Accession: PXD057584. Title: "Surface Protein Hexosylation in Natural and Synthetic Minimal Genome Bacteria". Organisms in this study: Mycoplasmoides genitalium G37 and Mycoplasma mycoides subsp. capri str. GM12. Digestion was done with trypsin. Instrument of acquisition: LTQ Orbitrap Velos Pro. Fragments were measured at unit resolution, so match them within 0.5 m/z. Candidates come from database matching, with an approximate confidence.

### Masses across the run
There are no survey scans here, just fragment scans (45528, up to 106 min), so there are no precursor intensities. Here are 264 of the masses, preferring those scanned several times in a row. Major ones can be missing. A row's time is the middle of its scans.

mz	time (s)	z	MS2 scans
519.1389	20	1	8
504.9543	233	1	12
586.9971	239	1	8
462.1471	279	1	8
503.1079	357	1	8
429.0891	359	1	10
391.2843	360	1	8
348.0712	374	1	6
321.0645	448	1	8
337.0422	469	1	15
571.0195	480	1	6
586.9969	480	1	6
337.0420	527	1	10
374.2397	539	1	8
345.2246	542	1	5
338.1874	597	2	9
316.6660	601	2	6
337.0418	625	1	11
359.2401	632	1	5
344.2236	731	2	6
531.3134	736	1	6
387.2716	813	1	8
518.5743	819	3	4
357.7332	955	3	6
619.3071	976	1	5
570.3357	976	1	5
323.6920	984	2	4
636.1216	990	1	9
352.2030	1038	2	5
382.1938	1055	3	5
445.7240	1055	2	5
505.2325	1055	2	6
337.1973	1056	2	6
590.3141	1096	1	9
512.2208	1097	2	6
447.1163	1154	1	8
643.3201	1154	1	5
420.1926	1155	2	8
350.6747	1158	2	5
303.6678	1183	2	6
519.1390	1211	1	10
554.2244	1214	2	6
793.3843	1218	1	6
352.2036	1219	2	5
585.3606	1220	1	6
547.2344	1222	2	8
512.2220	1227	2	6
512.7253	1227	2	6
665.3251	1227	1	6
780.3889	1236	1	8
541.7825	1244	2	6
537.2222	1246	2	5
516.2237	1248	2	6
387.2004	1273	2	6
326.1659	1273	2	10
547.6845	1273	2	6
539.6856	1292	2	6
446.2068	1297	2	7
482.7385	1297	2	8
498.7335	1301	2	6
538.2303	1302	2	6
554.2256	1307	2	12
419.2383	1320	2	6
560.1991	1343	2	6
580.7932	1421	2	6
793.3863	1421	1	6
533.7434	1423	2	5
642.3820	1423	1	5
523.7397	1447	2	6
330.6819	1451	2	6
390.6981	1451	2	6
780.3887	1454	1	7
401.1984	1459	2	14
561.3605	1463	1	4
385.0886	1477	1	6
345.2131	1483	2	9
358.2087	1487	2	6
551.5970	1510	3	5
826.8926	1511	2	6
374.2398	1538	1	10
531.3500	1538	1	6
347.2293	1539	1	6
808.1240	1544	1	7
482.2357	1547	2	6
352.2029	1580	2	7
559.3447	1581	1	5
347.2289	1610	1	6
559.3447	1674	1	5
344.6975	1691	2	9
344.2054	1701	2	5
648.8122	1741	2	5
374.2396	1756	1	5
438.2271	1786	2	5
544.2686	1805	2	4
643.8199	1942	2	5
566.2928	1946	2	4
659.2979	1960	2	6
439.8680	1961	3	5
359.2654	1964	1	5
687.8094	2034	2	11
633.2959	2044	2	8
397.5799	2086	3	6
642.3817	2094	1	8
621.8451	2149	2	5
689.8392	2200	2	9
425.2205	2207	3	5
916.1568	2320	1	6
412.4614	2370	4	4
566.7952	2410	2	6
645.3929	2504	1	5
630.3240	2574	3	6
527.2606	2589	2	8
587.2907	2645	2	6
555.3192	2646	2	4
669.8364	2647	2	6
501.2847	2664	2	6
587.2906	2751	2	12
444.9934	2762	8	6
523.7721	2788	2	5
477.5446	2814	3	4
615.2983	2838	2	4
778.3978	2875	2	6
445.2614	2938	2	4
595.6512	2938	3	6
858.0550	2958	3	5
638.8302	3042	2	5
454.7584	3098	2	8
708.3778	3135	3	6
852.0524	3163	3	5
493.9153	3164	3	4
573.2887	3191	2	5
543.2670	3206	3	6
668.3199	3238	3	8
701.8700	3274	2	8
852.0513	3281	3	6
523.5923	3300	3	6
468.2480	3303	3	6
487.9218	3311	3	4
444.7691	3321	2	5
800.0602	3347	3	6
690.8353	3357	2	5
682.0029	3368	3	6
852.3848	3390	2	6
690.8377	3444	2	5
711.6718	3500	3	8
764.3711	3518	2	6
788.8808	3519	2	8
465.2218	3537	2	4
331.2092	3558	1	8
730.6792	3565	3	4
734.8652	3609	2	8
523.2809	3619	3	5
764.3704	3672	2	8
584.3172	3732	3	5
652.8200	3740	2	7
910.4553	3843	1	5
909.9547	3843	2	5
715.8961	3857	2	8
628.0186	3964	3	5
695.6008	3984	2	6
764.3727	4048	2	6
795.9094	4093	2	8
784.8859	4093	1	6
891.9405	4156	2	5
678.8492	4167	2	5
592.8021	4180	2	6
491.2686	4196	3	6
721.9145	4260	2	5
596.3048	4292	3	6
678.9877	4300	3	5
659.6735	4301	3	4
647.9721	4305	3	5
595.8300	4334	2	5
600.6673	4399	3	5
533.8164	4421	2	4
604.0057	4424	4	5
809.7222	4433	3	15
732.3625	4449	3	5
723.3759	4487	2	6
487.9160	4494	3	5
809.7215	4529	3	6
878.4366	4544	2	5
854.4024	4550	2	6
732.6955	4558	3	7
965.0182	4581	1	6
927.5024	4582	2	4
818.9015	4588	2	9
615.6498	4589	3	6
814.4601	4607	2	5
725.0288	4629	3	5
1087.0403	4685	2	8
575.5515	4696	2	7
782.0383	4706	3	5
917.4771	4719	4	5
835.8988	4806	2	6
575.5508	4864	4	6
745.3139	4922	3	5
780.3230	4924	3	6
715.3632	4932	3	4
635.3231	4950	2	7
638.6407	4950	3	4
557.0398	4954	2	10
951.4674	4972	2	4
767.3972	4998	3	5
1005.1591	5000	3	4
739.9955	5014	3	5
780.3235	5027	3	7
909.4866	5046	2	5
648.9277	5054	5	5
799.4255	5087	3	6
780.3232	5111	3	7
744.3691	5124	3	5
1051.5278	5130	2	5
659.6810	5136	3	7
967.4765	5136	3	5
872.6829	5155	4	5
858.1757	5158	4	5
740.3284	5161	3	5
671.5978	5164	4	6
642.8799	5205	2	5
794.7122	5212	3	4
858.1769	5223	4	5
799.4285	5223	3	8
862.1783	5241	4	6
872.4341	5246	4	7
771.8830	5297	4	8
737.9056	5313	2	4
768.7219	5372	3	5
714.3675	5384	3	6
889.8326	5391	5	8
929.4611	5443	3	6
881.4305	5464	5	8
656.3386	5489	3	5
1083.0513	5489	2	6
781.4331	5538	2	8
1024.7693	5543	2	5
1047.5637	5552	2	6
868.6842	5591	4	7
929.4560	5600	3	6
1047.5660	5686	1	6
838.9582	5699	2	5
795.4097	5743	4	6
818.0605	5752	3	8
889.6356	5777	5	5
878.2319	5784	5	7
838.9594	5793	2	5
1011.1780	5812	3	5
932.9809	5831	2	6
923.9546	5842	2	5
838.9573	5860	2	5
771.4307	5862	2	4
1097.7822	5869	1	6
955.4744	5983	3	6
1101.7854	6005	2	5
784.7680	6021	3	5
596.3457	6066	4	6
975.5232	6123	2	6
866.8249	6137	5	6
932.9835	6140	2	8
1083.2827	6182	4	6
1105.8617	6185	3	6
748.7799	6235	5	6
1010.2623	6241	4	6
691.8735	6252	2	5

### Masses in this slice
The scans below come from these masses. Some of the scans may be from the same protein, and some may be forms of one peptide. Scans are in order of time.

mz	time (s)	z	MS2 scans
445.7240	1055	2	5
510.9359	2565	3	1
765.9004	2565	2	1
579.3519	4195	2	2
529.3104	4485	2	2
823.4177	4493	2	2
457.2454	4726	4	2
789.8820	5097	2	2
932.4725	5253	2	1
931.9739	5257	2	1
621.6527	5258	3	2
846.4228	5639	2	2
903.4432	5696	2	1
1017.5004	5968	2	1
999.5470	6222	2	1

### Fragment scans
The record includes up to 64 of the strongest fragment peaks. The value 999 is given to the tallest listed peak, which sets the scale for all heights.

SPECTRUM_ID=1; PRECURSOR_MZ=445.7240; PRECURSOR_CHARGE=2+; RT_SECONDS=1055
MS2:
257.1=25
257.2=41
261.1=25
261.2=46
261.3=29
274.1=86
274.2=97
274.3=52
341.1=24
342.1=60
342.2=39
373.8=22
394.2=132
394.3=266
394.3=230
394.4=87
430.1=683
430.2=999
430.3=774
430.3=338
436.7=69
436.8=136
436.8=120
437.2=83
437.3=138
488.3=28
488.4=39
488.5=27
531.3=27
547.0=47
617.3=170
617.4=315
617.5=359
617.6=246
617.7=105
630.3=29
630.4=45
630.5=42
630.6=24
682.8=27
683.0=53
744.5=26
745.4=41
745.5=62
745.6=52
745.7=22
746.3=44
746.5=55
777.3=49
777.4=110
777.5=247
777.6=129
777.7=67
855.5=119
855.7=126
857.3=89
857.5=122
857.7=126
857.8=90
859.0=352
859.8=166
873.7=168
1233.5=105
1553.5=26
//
Top hit: IC[Carbamidomethyl]EQVNK 90%
Annotation: 617.5 [y5]; 777.5 [y6]; 436.8 [precursor-H2O++]; 274.2 [b2]; 261.2 [y2]; 630.4 [b5]; 488.4 [y4]; 531.3 [b4]; 744.5 [b6]

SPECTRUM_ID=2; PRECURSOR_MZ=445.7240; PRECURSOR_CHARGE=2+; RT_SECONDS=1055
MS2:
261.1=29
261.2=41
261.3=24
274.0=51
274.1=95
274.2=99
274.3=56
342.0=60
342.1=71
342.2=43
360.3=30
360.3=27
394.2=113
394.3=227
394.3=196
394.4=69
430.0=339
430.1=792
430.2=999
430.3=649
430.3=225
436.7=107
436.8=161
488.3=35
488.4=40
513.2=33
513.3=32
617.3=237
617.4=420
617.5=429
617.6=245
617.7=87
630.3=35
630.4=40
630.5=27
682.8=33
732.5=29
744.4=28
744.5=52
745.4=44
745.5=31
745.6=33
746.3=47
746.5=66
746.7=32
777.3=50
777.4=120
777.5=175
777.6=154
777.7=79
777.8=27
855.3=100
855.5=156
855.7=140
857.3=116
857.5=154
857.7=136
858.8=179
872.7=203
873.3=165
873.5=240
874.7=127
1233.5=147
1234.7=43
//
The same precursor as scan 1 and at about the same time. Recurring here: that scan's b2, b5, b6, y2, y4, y5 and y6.
Top hit: IC[Carbamidomethyl]EQVNK 90%
Annotation: 617.5 [y5]; 777.5 [y6]; 436.8 [precursor-H2O++]; 274.2 [b2]; 744.5 [b6]; 261.2 [y2]; 488.4 [y4]; 630.4 [b5]; 513.3 [b4-H2O]; 360.3 [y3]

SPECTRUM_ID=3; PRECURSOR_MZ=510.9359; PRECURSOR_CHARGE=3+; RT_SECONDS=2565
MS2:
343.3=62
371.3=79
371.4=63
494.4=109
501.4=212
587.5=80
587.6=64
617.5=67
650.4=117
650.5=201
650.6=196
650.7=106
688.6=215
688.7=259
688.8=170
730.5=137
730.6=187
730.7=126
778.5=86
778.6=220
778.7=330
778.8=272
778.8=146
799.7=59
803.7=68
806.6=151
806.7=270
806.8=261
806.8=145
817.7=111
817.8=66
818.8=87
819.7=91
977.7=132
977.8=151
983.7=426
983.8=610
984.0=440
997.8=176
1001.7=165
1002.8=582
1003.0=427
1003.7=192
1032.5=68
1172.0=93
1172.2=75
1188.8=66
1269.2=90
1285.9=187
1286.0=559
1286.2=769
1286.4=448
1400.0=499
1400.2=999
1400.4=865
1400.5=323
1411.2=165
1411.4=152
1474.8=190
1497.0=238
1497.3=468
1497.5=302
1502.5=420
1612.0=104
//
Top hit: MNNEQLITNTKPK 90%
Annotation: 1400.2 [y12]; 1286.2 [y11]; 688.7 [y6]; 730.6 [b6]; 1172.0 [y10]; 587.5 [y5]; 617.5 [b5]; 343.3 [b3-NH3]

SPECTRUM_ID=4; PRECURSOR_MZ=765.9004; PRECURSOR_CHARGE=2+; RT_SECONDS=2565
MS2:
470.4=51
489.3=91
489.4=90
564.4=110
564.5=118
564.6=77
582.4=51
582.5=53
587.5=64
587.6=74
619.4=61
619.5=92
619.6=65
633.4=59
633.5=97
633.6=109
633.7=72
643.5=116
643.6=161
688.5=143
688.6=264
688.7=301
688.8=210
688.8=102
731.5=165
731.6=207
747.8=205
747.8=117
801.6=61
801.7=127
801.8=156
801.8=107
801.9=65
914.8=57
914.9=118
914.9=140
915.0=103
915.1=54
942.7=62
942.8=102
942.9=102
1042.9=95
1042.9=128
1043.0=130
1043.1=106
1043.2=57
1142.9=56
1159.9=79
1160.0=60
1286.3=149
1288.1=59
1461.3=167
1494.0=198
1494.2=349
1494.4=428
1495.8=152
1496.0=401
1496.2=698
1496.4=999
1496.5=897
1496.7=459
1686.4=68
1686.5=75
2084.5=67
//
Top hit: MNNEQLITNTKPK 90%
Annotation: 688.7 [y6]; 643.6 [y11++]; 801.8 [y7]; 914.9 [y8]; 1043.0 [y9]; 489.3 [b4]; 1159.9 [b10]; 587.6 [y5]; 1288.1 [b11]; 1142.9 [b10-NH3]

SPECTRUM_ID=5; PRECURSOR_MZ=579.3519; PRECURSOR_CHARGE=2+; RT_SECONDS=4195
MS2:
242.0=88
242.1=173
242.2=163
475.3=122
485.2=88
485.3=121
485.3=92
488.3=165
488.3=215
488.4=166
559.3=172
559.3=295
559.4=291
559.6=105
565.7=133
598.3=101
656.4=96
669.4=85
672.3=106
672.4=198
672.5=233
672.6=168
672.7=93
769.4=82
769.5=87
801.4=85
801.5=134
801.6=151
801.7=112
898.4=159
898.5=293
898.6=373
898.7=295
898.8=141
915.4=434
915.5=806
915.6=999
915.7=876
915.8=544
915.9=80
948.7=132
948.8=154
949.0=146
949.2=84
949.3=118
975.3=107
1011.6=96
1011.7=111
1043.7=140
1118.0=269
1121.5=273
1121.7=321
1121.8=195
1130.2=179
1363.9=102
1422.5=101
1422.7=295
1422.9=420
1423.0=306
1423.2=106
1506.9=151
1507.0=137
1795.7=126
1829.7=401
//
Top hit: not identified

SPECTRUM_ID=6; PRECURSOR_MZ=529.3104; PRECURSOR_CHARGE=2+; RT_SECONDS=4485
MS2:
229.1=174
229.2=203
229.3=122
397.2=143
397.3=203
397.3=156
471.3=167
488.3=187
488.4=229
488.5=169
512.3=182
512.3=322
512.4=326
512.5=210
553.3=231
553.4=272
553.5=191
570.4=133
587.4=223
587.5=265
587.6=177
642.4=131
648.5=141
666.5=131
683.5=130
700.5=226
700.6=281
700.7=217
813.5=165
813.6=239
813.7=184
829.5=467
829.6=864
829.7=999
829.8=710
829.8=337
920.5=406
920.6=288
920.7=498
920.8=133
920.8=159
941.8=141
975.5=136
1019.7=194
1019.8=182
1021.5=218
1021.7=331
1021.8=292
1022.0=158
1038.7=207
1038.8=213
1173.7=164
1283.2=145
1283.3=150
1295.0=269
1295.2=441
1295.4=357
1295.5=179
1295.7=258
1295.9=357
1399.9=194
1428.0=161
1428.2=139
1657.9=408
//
Top hit: VEELVLDLK 90%
Annotation: 829.7 [y7]; 700.6 [y6]; 587.5 [y5]; 488.4 [y4]; 229.2 [b2]; 471.3 [b4]; 570.4 [b5]; 683.5 [b6]

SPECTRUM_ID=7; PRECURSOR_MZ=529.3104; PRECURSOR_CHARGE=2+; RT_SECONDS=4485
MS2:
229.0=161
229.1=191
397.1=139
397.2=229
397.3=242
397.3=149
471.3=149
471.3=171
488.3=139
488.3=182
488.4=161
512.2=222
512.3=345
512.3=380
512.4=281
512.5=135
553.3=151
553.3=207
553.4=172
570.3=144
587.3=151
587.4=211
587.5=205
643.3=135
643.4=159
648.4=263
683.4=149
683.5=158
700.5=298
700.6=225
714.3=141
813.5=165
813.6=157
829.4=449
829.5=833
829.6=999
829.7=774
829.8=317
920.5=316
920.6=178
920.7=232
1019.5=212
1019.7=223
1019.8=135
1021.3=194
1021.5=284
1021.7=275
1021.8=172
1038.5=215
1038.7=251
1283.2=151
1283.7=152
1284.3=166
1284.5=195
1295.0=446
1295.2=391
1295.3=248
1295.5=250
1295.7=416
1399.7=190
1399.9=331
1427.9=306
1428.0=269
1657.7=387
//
The same precursor as scan 6 and at about the same time. Recurring here: that scan's b2, b4, b5, b6, y4, y5, y6 and y7.
Top hit: VEELVLDLK 90%
Annotation: 829.6 [y7]; 700.5 [y6]; 587.4 [y5]; 229.1 [b2]; 488.3 [y4]; 471.3 [b4]; 683.5 [b6]; 570.3 [b5]

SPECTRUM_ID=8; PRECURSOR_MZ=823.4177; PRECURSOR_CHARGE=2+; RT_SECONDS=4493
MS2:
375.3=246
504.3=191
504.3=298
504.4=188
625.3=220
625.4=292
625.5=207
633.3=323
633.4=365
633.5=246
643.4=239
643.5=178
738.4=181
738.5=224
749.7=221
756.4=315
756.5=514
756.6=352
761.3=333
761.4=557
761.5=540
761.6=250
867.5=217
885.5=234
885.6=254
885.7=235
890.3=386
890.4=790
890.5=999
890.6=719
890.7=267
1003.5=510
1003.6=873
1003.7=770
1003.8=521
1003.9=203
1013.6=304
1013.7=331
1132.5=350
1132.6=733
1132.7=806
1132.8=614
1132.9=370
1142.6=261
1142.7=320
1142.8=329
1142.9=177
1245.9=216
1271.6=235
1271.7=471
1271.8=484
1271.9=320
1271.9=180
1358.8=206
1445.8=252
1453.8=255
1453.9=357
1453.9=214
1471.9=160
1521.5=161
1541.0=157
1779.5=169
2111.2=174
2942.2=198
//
Top hit: SLEALELEQEESIR 99%
Annotation: 890.5 [y7]; 1003.6 [y8]; 1132.7 [y9]; 761.4 [y6]; 756.5 [b7]; 1271.8 [b11]; 633.4 [y5]; 1453.9 [b13-H2O]; 1013.7 [b9]; 1142.8 [b10]; 504.3 [y4]; 625.4 [b6-H2O]; 885.6 [b8]; 1445.8 [y12]; 375.3 [y3]; 643.4 [b6]; 738.5 [b7-H2O]; 867.5 [b8-H2O]; 1245.9 [y10]; 1358.8 [b12]; 1471.9 [b13]; 1541.0 [y13-H2O]

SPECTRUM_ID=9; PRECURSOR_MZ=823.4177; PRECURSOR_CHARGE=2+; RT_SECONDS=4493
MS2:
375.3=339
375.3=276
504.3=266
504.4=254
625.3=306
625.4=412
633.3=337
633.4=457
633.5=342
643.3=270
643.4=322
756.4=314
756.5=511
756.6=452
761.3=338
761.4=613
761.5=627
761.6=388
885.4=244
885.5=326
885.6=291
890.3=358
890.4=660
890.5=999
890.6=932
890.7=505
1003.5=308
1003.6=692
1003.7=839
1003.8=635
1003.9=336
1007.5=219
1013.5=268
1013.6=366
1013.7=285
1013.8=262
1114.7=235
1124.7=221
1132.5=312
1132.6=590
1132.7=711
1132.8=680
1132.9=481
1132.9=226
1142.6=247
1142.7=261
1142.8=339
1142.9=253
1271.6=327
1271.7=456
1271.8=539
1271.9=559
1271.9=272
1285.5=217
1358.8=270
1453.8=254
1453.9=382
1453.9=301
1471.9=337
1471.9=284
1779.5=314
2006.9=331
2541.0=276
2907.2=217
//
Same precursor as scan 8 and at about the same time. The peaks in common include that scan's b13, y3, y4, y5, y6, y7, y8 and y9.
Top hit: SLEALELEQEESIR 99%
Annotation: 890.5 [y7]; 1003.7 [y8]; 1132.7 [y9]; 761.5 [y6]; 1271.9 [b11]; 756.5 [b7]; 633.4 [y5]; 625.4 [b6-H2O]; 1453.9 [b13-H2O]; 1013.6 [b9]; 1142.8 [b10]; 375.3 [y3]; 1471.9 [b13]; 885.5 [b8]; 643.4 [b6]; 1358.8 [b12]; 504.3 [y4]; 1114.7 [y9-H2O or a10]; 1124.7 [b10-H2O]

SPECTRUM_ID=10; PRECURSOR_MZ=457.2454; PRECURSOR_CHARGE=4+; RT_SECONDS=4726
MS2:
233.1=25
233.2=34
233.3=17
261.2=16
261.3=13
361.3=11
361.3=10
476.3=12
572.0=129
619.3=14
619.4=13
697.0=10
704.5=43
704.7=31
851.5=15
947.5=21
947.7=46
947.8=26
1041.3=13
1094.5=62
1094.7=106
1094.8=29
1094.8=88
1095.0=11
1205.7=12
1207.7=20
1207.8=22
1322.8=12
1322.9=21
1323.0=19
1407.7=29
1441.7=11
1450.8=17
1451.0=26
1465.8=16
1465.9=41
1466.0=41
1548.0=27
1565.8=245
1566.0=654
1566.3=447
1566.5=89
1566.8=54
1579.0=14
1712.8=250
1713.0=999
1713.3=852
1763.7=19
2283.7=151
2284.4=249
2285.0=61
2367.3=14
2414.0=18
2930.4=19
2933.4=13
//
Top hit: IFDKDIFDKDIDITK 90%
Annotation: 1713.0 [y14]; 1566.0 [y13]; 572.0 [y14+++]; 1094.7 [y9]; 947.7 [y8]; 704.5 [y6]; 1466.0 [b12]; 233.2 [a2]; 1548.0 [y13-H2O]; 1451.0 [y12]; 1207.8 [y10]; 1322.9 [y11]; 1579.0 [b13]; 261.3 [b2]; 619.4 [b5]

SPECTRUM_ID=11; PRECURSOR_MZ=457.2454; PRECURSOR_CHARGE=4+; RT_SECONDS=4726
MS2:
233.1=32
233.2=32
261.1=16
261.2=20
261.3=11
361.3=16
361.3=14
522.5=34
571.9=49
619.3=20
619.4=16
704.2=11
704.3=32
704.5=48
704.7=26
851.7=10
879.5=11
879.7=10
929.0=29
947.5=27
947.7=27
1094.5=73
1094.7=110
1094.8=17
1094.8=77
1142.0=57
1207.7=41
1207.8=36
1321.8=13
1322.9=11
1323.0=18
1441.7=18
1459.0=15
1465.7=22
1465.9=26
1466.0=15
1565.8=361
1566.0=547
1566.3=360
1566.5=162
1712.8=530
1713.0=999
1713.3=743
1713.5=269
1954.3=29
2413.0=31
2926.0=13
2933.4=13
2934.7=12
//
The same precursor as scan 10 and at about the same time. Shared peaks include scan 10's b12, y6, y8, y9, y10, y13, y14 and y14+++.
Top hit: IFDKDIFDKDIDITK 99%
Annotation: 1713.0 [y14]; 1566.0 [y13]; 1094.7 [y9]; 571.9 [y14+++]; 704.5 [y6]; 1207.7 [y10]; 233.2 [a2]; 947.5 [y8]; 1465.9 [b12]; 619.3 [b5]; 361.3 [y3]; 261.3 [b2]; 879.5 [b7]

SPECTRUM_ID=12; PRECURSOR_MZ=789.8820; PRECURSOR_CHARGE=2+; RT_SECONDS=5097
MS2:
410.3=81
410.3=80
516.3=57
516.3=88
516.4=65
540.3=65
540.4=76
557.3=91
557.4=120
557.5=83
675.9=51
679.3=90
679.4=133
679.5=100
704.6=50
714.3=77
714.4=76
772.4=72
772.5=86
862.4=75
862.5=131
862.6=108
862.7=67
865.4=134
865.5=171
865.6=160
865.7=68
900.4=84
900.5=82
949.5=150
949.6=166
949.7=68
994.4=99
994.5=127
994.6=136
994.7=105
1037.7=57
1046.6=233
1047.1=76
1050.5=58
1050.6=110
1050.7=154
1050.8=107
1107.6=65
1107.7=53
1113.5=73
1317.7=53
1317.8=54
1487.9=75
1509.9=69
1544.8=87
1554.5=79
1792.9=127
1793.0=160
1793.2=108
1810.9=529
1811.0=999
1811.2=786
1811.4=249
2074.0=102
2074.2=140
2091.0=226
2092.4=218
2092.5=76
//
Top hit: DIDQLEWYNNLR 90%
Annotation: 1046.6 [b8-NH3]; 865.5 [y6]; 994.6 [y7]; 679.4 [y5]; 557.4 [a5]; 516.3 [y4]; 900.4 [b7]; 714.3 [b6]; 1107.6 [y8]; 675.9 [y10++]

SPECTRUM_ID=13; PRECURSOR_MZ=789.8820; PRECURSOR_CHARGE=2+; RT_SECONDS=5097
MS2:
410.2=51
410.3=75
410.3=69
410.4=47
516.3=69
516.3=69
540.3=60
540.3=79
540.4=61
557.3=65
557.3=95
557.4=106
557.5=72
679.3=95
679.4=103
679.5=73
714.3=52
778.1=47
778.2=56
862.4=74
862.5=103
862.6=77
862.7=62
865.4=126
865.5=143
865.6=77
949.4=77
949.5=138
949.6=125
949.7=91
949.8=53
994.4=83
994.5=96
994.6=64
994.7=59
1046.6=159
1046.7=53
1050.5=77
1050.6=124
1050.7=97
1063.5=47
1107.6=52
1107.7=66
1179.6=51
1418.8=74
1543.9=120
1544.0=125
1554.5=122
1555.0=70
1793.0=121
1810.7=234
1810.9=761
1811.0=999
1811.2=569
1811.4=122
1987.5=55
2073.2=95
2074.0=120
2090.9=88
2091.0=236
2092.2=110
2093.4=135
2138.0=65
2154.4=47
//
The same precursor as scan 12 and at about the same time. Shared peaks include that scan's b6, y4, y5, y6, y7 and y8.
Top hit: DIDQLEWYNNLR 85%; alternatively another sequence or form 15%
Annotation: 1046.6 [b8-NH3]; 865.5 [y6]; 557.4 [a5]; 679.4 [y5]; 994.5 [y7]; 516.3 [y4]; 1107.7 [y8]; 714.3 [b6]; 1063.5 [b8]

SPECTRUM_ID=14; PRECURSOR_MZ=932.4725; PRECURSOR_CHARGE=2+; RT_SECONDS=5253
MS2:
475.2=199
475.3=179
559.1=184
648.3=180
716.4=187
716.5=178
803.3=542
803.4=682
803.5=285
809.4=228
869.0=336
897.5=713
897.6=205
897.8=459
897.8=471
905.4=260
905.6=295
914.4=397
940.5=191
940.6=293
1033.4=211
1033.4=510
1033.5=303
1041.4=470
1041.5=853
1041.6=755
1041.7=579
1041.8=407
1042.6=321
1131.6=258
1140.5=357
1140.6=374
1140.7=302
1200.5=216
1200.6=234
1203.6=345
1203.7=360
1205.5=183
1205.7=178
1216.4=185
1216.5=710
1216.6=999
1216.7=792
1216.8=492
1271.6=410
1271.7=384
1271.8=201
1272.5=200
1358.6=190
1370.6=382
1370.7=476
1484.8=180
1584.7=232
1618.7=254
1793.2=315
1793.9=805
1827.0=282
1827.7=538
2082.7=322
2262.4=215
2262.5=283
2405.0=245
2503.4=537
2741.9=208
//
Top hit: DYTIVMVTHSLQQATR with an M+1 precursor 90%
Annotation: 1041.5 [y9]; 803.4 [y7]; 1370.7 [y12]; 1271.6 [y11]; 1140.6 [y10]; 905.6 [b8-H2O]; 940.6 [y8]; 1584.7 [y14]; 716.4 [y6]; 475.3 [y4]

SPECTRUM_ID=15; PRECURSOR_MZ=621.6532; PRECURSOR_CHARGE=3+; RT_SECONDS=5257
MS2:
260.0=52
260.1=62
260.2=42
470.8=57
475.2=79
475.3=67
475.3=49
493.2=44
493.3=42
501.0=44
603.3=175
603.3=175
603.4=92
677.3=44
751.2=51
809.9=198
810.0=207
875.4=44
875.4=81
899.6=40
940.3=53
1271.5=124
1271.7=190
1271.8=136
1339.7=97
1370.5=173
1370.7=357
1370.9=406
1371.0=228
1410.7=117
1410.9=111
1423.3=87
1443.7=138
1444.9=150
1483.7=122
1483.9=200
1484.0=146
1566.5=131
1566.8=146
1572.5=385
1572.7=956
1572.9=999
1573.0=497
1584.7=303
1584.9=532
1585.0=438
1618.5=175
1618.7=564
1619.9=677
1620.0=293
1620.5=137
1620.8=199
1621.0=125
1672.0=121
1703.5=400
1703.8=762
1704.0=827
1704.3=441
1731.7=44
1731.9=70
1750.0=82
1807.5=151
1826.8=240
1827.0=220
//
Top hit: DYTIVMVTHSLQQATR 90%
Annotation: 1584.9 [y14]; 1370.9 [y12]; 1483.9 [y13]; 1271.7 [y11]; 603.3 [y5]; 470.8 [y8++]; 940.3 [y8]; 493.2 [b4]

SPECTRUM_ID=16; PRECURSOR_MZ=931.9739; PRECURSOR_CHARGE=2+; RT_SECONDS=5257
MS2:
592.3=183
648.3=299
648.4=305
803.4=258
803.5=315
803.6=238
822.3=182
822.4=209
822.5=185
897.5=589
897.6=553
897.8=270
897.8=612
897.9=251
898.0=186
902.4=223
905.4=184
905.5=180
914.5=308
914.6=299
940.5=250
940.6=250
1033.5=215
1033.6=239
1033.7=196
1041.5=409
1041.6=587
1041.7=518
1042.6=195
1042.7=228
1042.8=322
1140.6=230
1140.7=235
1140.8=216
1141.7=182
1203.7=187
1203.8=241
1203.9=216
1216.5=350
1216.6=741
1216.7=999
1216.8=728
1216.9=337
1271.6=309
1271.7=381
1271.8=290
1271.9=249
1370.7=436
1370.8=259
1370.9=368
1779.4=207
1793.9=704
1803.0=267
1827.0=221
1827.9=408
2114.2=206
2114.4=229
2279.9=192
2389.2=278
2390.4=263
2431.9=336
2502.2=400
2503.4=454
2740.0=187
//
Same neutral mass as scan 15, at another charge and at about the same time. Shared peaks include that scan's y8, y11 and y12.
Top hit: DYTIVMVTHSLQQATR 90%
Annotation: 1041.6 [y9]; 1370.7 [y12]; 1271.7 [y11]; 803.5 [y7]; 940.6 [y8]; 1140.7 [y10]; 822.4 [b7]; 905.4 [b8-H2O]; 592.3 [b5]

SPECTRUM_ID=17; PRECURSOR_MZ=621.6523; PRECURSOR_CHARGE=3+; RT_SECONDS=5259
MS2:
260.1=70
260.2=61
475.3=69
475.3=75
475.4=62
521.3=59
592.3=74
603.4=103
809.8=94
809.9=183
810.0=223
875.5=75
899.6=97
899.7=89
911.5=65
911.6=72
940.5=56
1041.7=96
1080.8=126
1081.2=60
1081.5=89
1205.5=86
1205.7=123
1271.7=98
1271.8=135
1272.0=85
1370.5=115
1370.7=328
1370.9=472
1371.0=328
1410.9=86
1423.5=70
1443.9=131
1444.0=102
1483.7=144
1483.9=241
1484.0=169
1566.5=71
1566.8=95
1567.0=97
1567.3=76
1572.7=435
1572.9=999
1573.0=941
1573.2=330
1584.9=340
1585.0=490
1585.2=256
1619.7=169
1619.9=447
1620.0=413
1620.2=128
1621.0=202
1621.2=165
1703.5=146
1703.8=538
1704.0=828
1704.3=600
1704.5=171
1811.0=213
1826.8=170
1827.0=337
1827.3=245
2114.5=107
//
Same neutral mass as scan 16, at another charge and at about the same time. Shared peaks include scan 16's b5, y8, y9, y11 and y12.
Top hit: DYTIVMVTHSLQQATR 90%
Annotation: 1585.0 [y14]; 1370.9 [y12]; 1483.9 [y13]; 1271.8 [y11]; 603.4 [y5]; 1567.0 [y14-H2O]; 1041.7 [y9]; 592.3 [b5]; 521.3 [y9++]; 940.5 [y8]

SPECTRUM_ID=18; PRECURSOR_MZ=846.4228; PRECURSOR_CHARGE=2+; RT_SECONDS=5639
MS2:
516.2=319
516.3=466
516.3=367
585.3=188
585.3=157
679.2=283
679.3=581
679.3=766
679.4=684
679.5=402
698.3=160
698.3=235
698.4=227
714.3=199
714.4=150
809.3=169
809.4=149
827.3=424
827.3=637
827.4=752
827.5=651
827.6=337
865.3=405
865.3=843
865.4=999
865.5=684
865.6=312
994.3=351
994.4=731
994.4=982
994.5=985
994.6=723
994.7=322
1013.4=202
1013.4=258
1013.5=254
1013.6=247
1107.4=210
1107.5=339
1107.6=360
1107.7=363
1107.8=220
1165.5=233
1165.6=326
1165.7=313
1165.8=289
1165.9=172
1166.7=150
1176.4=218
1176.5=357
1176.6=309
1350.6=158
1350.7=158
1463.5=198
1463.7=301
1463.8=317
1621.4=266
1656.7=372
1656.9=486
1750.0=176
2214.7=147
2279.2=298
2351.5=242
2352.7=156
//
Relative to scan 12, this peptide measures about 113.08 Da heavier. Shared peaks include scan 12's y4, y5, y6, y7 and y8. Moved by the same mass: that scan's b6 to 827.4 (b7 here), b7 to 1013.4 (b8 here).
Top hit: IDIDQLEWYNNLR 99%
Annotation: 865.4 [y6]; 994.5 [y7]; 679.3 [y5]; 827.4 [b7]; 516.3 [y4]; 1107.7 [y8]; 1176.5 [b9]; 1463.8 [y11]; 1013.4 [b8]; 698.3 [b6]; 585.3 [b5]; 809.3 [b7-H2O]; 1350.6 [y10]

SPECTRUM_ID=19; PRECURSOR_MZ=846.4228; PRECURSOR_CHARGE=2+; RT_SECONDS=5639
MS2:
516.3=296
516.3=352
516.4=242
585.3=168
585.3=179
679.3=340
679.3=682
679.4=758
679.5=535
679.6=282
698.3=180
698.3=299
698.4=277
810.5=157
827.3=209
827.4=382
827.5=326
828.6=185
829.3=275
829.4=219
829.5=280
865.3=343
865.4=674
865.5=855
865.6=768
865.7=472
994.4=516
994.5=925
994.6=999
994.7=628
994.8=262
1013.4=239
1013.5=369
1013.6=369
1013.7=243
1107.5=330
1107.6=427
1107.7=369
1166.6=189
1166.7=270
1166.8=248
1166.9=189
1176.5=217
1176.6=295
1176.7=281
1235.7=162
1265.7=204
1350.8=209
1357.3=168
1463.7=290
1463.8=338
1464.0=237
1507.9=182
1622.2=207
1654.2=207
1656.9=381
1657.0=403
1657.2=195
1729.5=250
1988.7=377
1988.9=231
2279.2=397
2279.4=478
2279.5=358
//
Same precursor as scan 18 and at about the same time. Recurring here: scan 18's b9, y4, y5, y6, y7, y8, y10 and y11.
Top hit: IDIDQLEWYNNLR 99%
Annotation: 994.6 [y7]; 865.5 [y6]; 679.4 [y5]; 1107.6 [y8]; 827.4 [b7]; 1013.5 [b8]; 516.3 [y4]; 1463.8 [y11]; 698.3 [b6]; 1176.6 [b9]; 1350.8 [y10]; 585.3 [b5]; 1235.7 [y9]; 810.5 [b7-NH3]

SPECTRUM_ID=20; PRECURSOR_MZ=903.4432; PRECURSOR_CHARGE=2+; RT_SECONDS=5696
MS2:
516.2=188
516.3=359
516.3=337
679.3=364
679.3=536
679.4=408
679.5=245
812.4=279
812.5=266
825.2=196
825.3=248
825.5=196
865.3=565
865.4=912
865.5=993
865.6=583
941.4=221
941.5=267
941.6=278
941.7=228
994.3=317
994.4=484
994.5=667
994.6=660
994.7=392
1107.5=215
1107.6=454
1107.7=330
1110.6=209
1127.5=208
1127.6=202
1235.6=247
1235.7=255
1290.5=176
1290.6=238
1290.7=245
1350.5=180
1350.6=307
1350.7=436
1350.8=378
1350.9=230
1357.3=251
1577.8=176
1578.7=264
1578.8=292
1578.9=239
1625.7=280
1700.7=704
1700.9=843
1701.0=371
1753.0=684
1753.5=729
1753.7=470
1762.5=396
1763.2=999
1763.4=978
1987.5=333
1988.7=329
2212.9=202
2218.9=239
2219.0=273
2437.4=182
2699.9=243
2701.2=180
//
Against scan 18, this peptide measures about 114.04 Da heavier. Shared peaks include that scan's y4, y5, y6, y7, y8 and y10. Shifted by that mass: scan 18's b6 to 812.4 (b7 here), b7 to 941.6 (b8 here), b8 to 1127.5 (b9 here), b9 to 1290.7 (b10 here).
Top hit: NIDIDQLEWYNNLR 90%
Annotation: 865.5 [y6]; 994.5 [y7]; 679.3 [y5]; 1107.6 [y8]; 1350.7 [y10]; 516.3 [y4]; 1578.8 [y12]; 812.4 [b7]; 941.6 [b8]; 1235.7 [y9]; 1290.7 [b10]; 1110.6 [b9-NH3]; 1127.5 [b9]

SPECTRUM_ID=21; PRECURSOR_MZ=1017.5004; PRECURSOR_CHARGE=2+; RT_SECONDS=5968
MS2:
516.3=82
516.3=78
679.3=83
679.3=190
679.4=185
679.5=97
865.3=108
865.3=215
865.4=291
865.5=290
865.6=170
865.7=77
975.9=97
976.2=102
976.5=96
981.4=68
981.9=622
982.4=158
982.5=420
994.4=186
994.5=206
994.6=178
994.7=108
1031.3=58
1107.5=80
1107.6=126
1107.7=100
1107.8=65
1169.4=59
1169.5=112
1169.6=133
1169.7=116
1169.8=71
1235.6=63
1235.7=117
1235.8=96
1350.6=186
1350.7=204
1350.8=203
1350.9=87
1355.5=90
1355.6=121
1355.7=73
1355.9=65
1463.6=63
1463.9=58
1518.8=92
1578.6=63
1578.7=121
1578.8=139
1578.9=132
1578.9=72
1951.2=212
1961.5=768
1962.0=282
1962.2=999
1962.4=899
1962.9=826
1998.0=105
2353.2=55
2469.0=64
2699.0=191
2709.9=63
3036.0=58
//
Against scan 20, this peptide measures about 228.11 Da heavier. Recurring here: scan 20's y4, y5, y6, y7, y8, y9, y10 and y12. Shifted by that mass: that scan's b8 to 1169.6 (b10 here), b9 to 1355.6 (b11 here), b10 to 1518.8 (b12 here).
Top hit: EVNIDIDQLEWYNNLR 90%
Annotation: 865.4 [y6]; 994.5 [y7]; 1350.7 [y10]; 679.3 [y5]; 1578.8 [y12]; 1169.6 [b10]; 1107.6 [y8]; 1355.6 [b11]; 1235.7 [y9]; 976.5 [y7-H2O]; 1518.8 [b12]; 516.3 [y4]; 1463.6 [y11]

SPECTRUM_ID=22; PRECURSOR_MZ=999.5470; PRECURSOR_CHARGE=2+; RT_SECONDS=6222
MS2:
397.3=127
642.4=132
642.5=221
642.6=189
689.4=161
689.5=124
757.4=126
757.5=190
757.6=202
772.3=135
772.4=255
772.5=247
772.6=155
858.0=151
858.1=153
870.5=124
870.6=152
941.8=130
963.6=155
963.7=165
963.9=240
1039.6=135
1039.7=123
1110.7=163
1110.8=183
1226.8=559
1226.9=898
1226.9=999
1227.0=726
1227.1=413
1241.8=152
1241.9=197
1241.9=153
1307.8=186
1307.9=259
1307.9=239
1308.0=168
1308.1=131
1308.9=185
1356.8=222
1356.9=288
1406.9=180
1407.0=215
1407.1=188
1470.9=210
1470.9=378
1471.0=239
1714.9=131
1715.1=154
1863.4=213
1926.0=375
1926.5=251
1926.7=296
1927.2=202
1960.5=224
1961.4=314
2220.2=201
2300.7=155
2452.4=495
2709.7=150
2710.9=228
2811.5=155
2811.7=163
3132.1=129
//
Top hit: [Carbamidomethyl]-ILLMDEPTSALDPIATLK 35%; alternatively another sequence or form 65%
Annotation: 1226.9 [y12]; 1470.9 [y14]; 1356.9 [b12]; 772.4 [b6]; 642.5 [y6]; 757.6 [y7]; 1241.9 [b11]; 1110.8 [b10-H2O]; 1715.1 [y16]; 858.1 [y16++]; 870.6 [y8]; 1039.6 [b9-H2O]; 941.8 [y9]; 397.3 [b3]

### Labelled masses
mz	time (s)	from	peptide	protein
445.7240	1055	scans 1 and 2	IC[Carbamidomethyl]EQVNK	asnS
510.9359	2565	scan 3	MNNEQLITNTKPK	pstB
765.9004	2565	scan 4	MNNEQLITNTKPK	pstB
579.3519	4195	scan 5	unknown	-
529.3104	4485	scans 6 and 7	VEELVLDLK	pstB
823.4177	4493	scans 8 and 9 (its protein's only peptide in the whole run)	SLEALELEQEESIR	tetM (rests on one peptide)
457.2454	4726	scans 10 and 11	IFDKDIFDKDIDITK	pstB
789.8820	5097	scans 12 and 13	DIDQLEWYNNLR	asnS
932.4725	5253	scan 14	DYTIVMVTHSLQQATR with an M+1 precursor	pstB
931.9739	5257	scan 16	DYTIVMVTHSLQQATR	pstB
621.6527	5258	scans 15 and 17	DYTIVMVTHSLQQATR	pstB
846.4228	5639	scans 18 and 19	IDIDQLEWYNNLR	asnS
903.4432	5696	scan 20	NIDIDQLEWYNNLR	asnS
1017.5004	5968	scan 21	EVNIDIDQLEWYNNLR	asnS
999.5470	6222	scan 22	[Carbamidomethyl]-ILLMDEPTSALDPIATLK (only a guess)	pstB, if the peptide is right

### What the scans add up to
- Scans 1, 2, 12, 13, 18, 19, 20 and 21: 5 peptides of Asparagine--tRNA ligase (asnS, Q6MUF2, Mycoplasma mycoides). These scans cover residues 331-337 and 395-410 of its 452 residues.
- Scans 3, 4, 6, 7, 10, 11, 14, 15, 16 and 17: 4 peptides of Phosphate ABC transporter, ATP-binding protein (pstB, A0AAE2EHS6, Mycoplasma mycoides). These scans cover residues 1-13, 87-101, 205-213 and 215-230 of its 270 residues. Scan 22 may belong here too.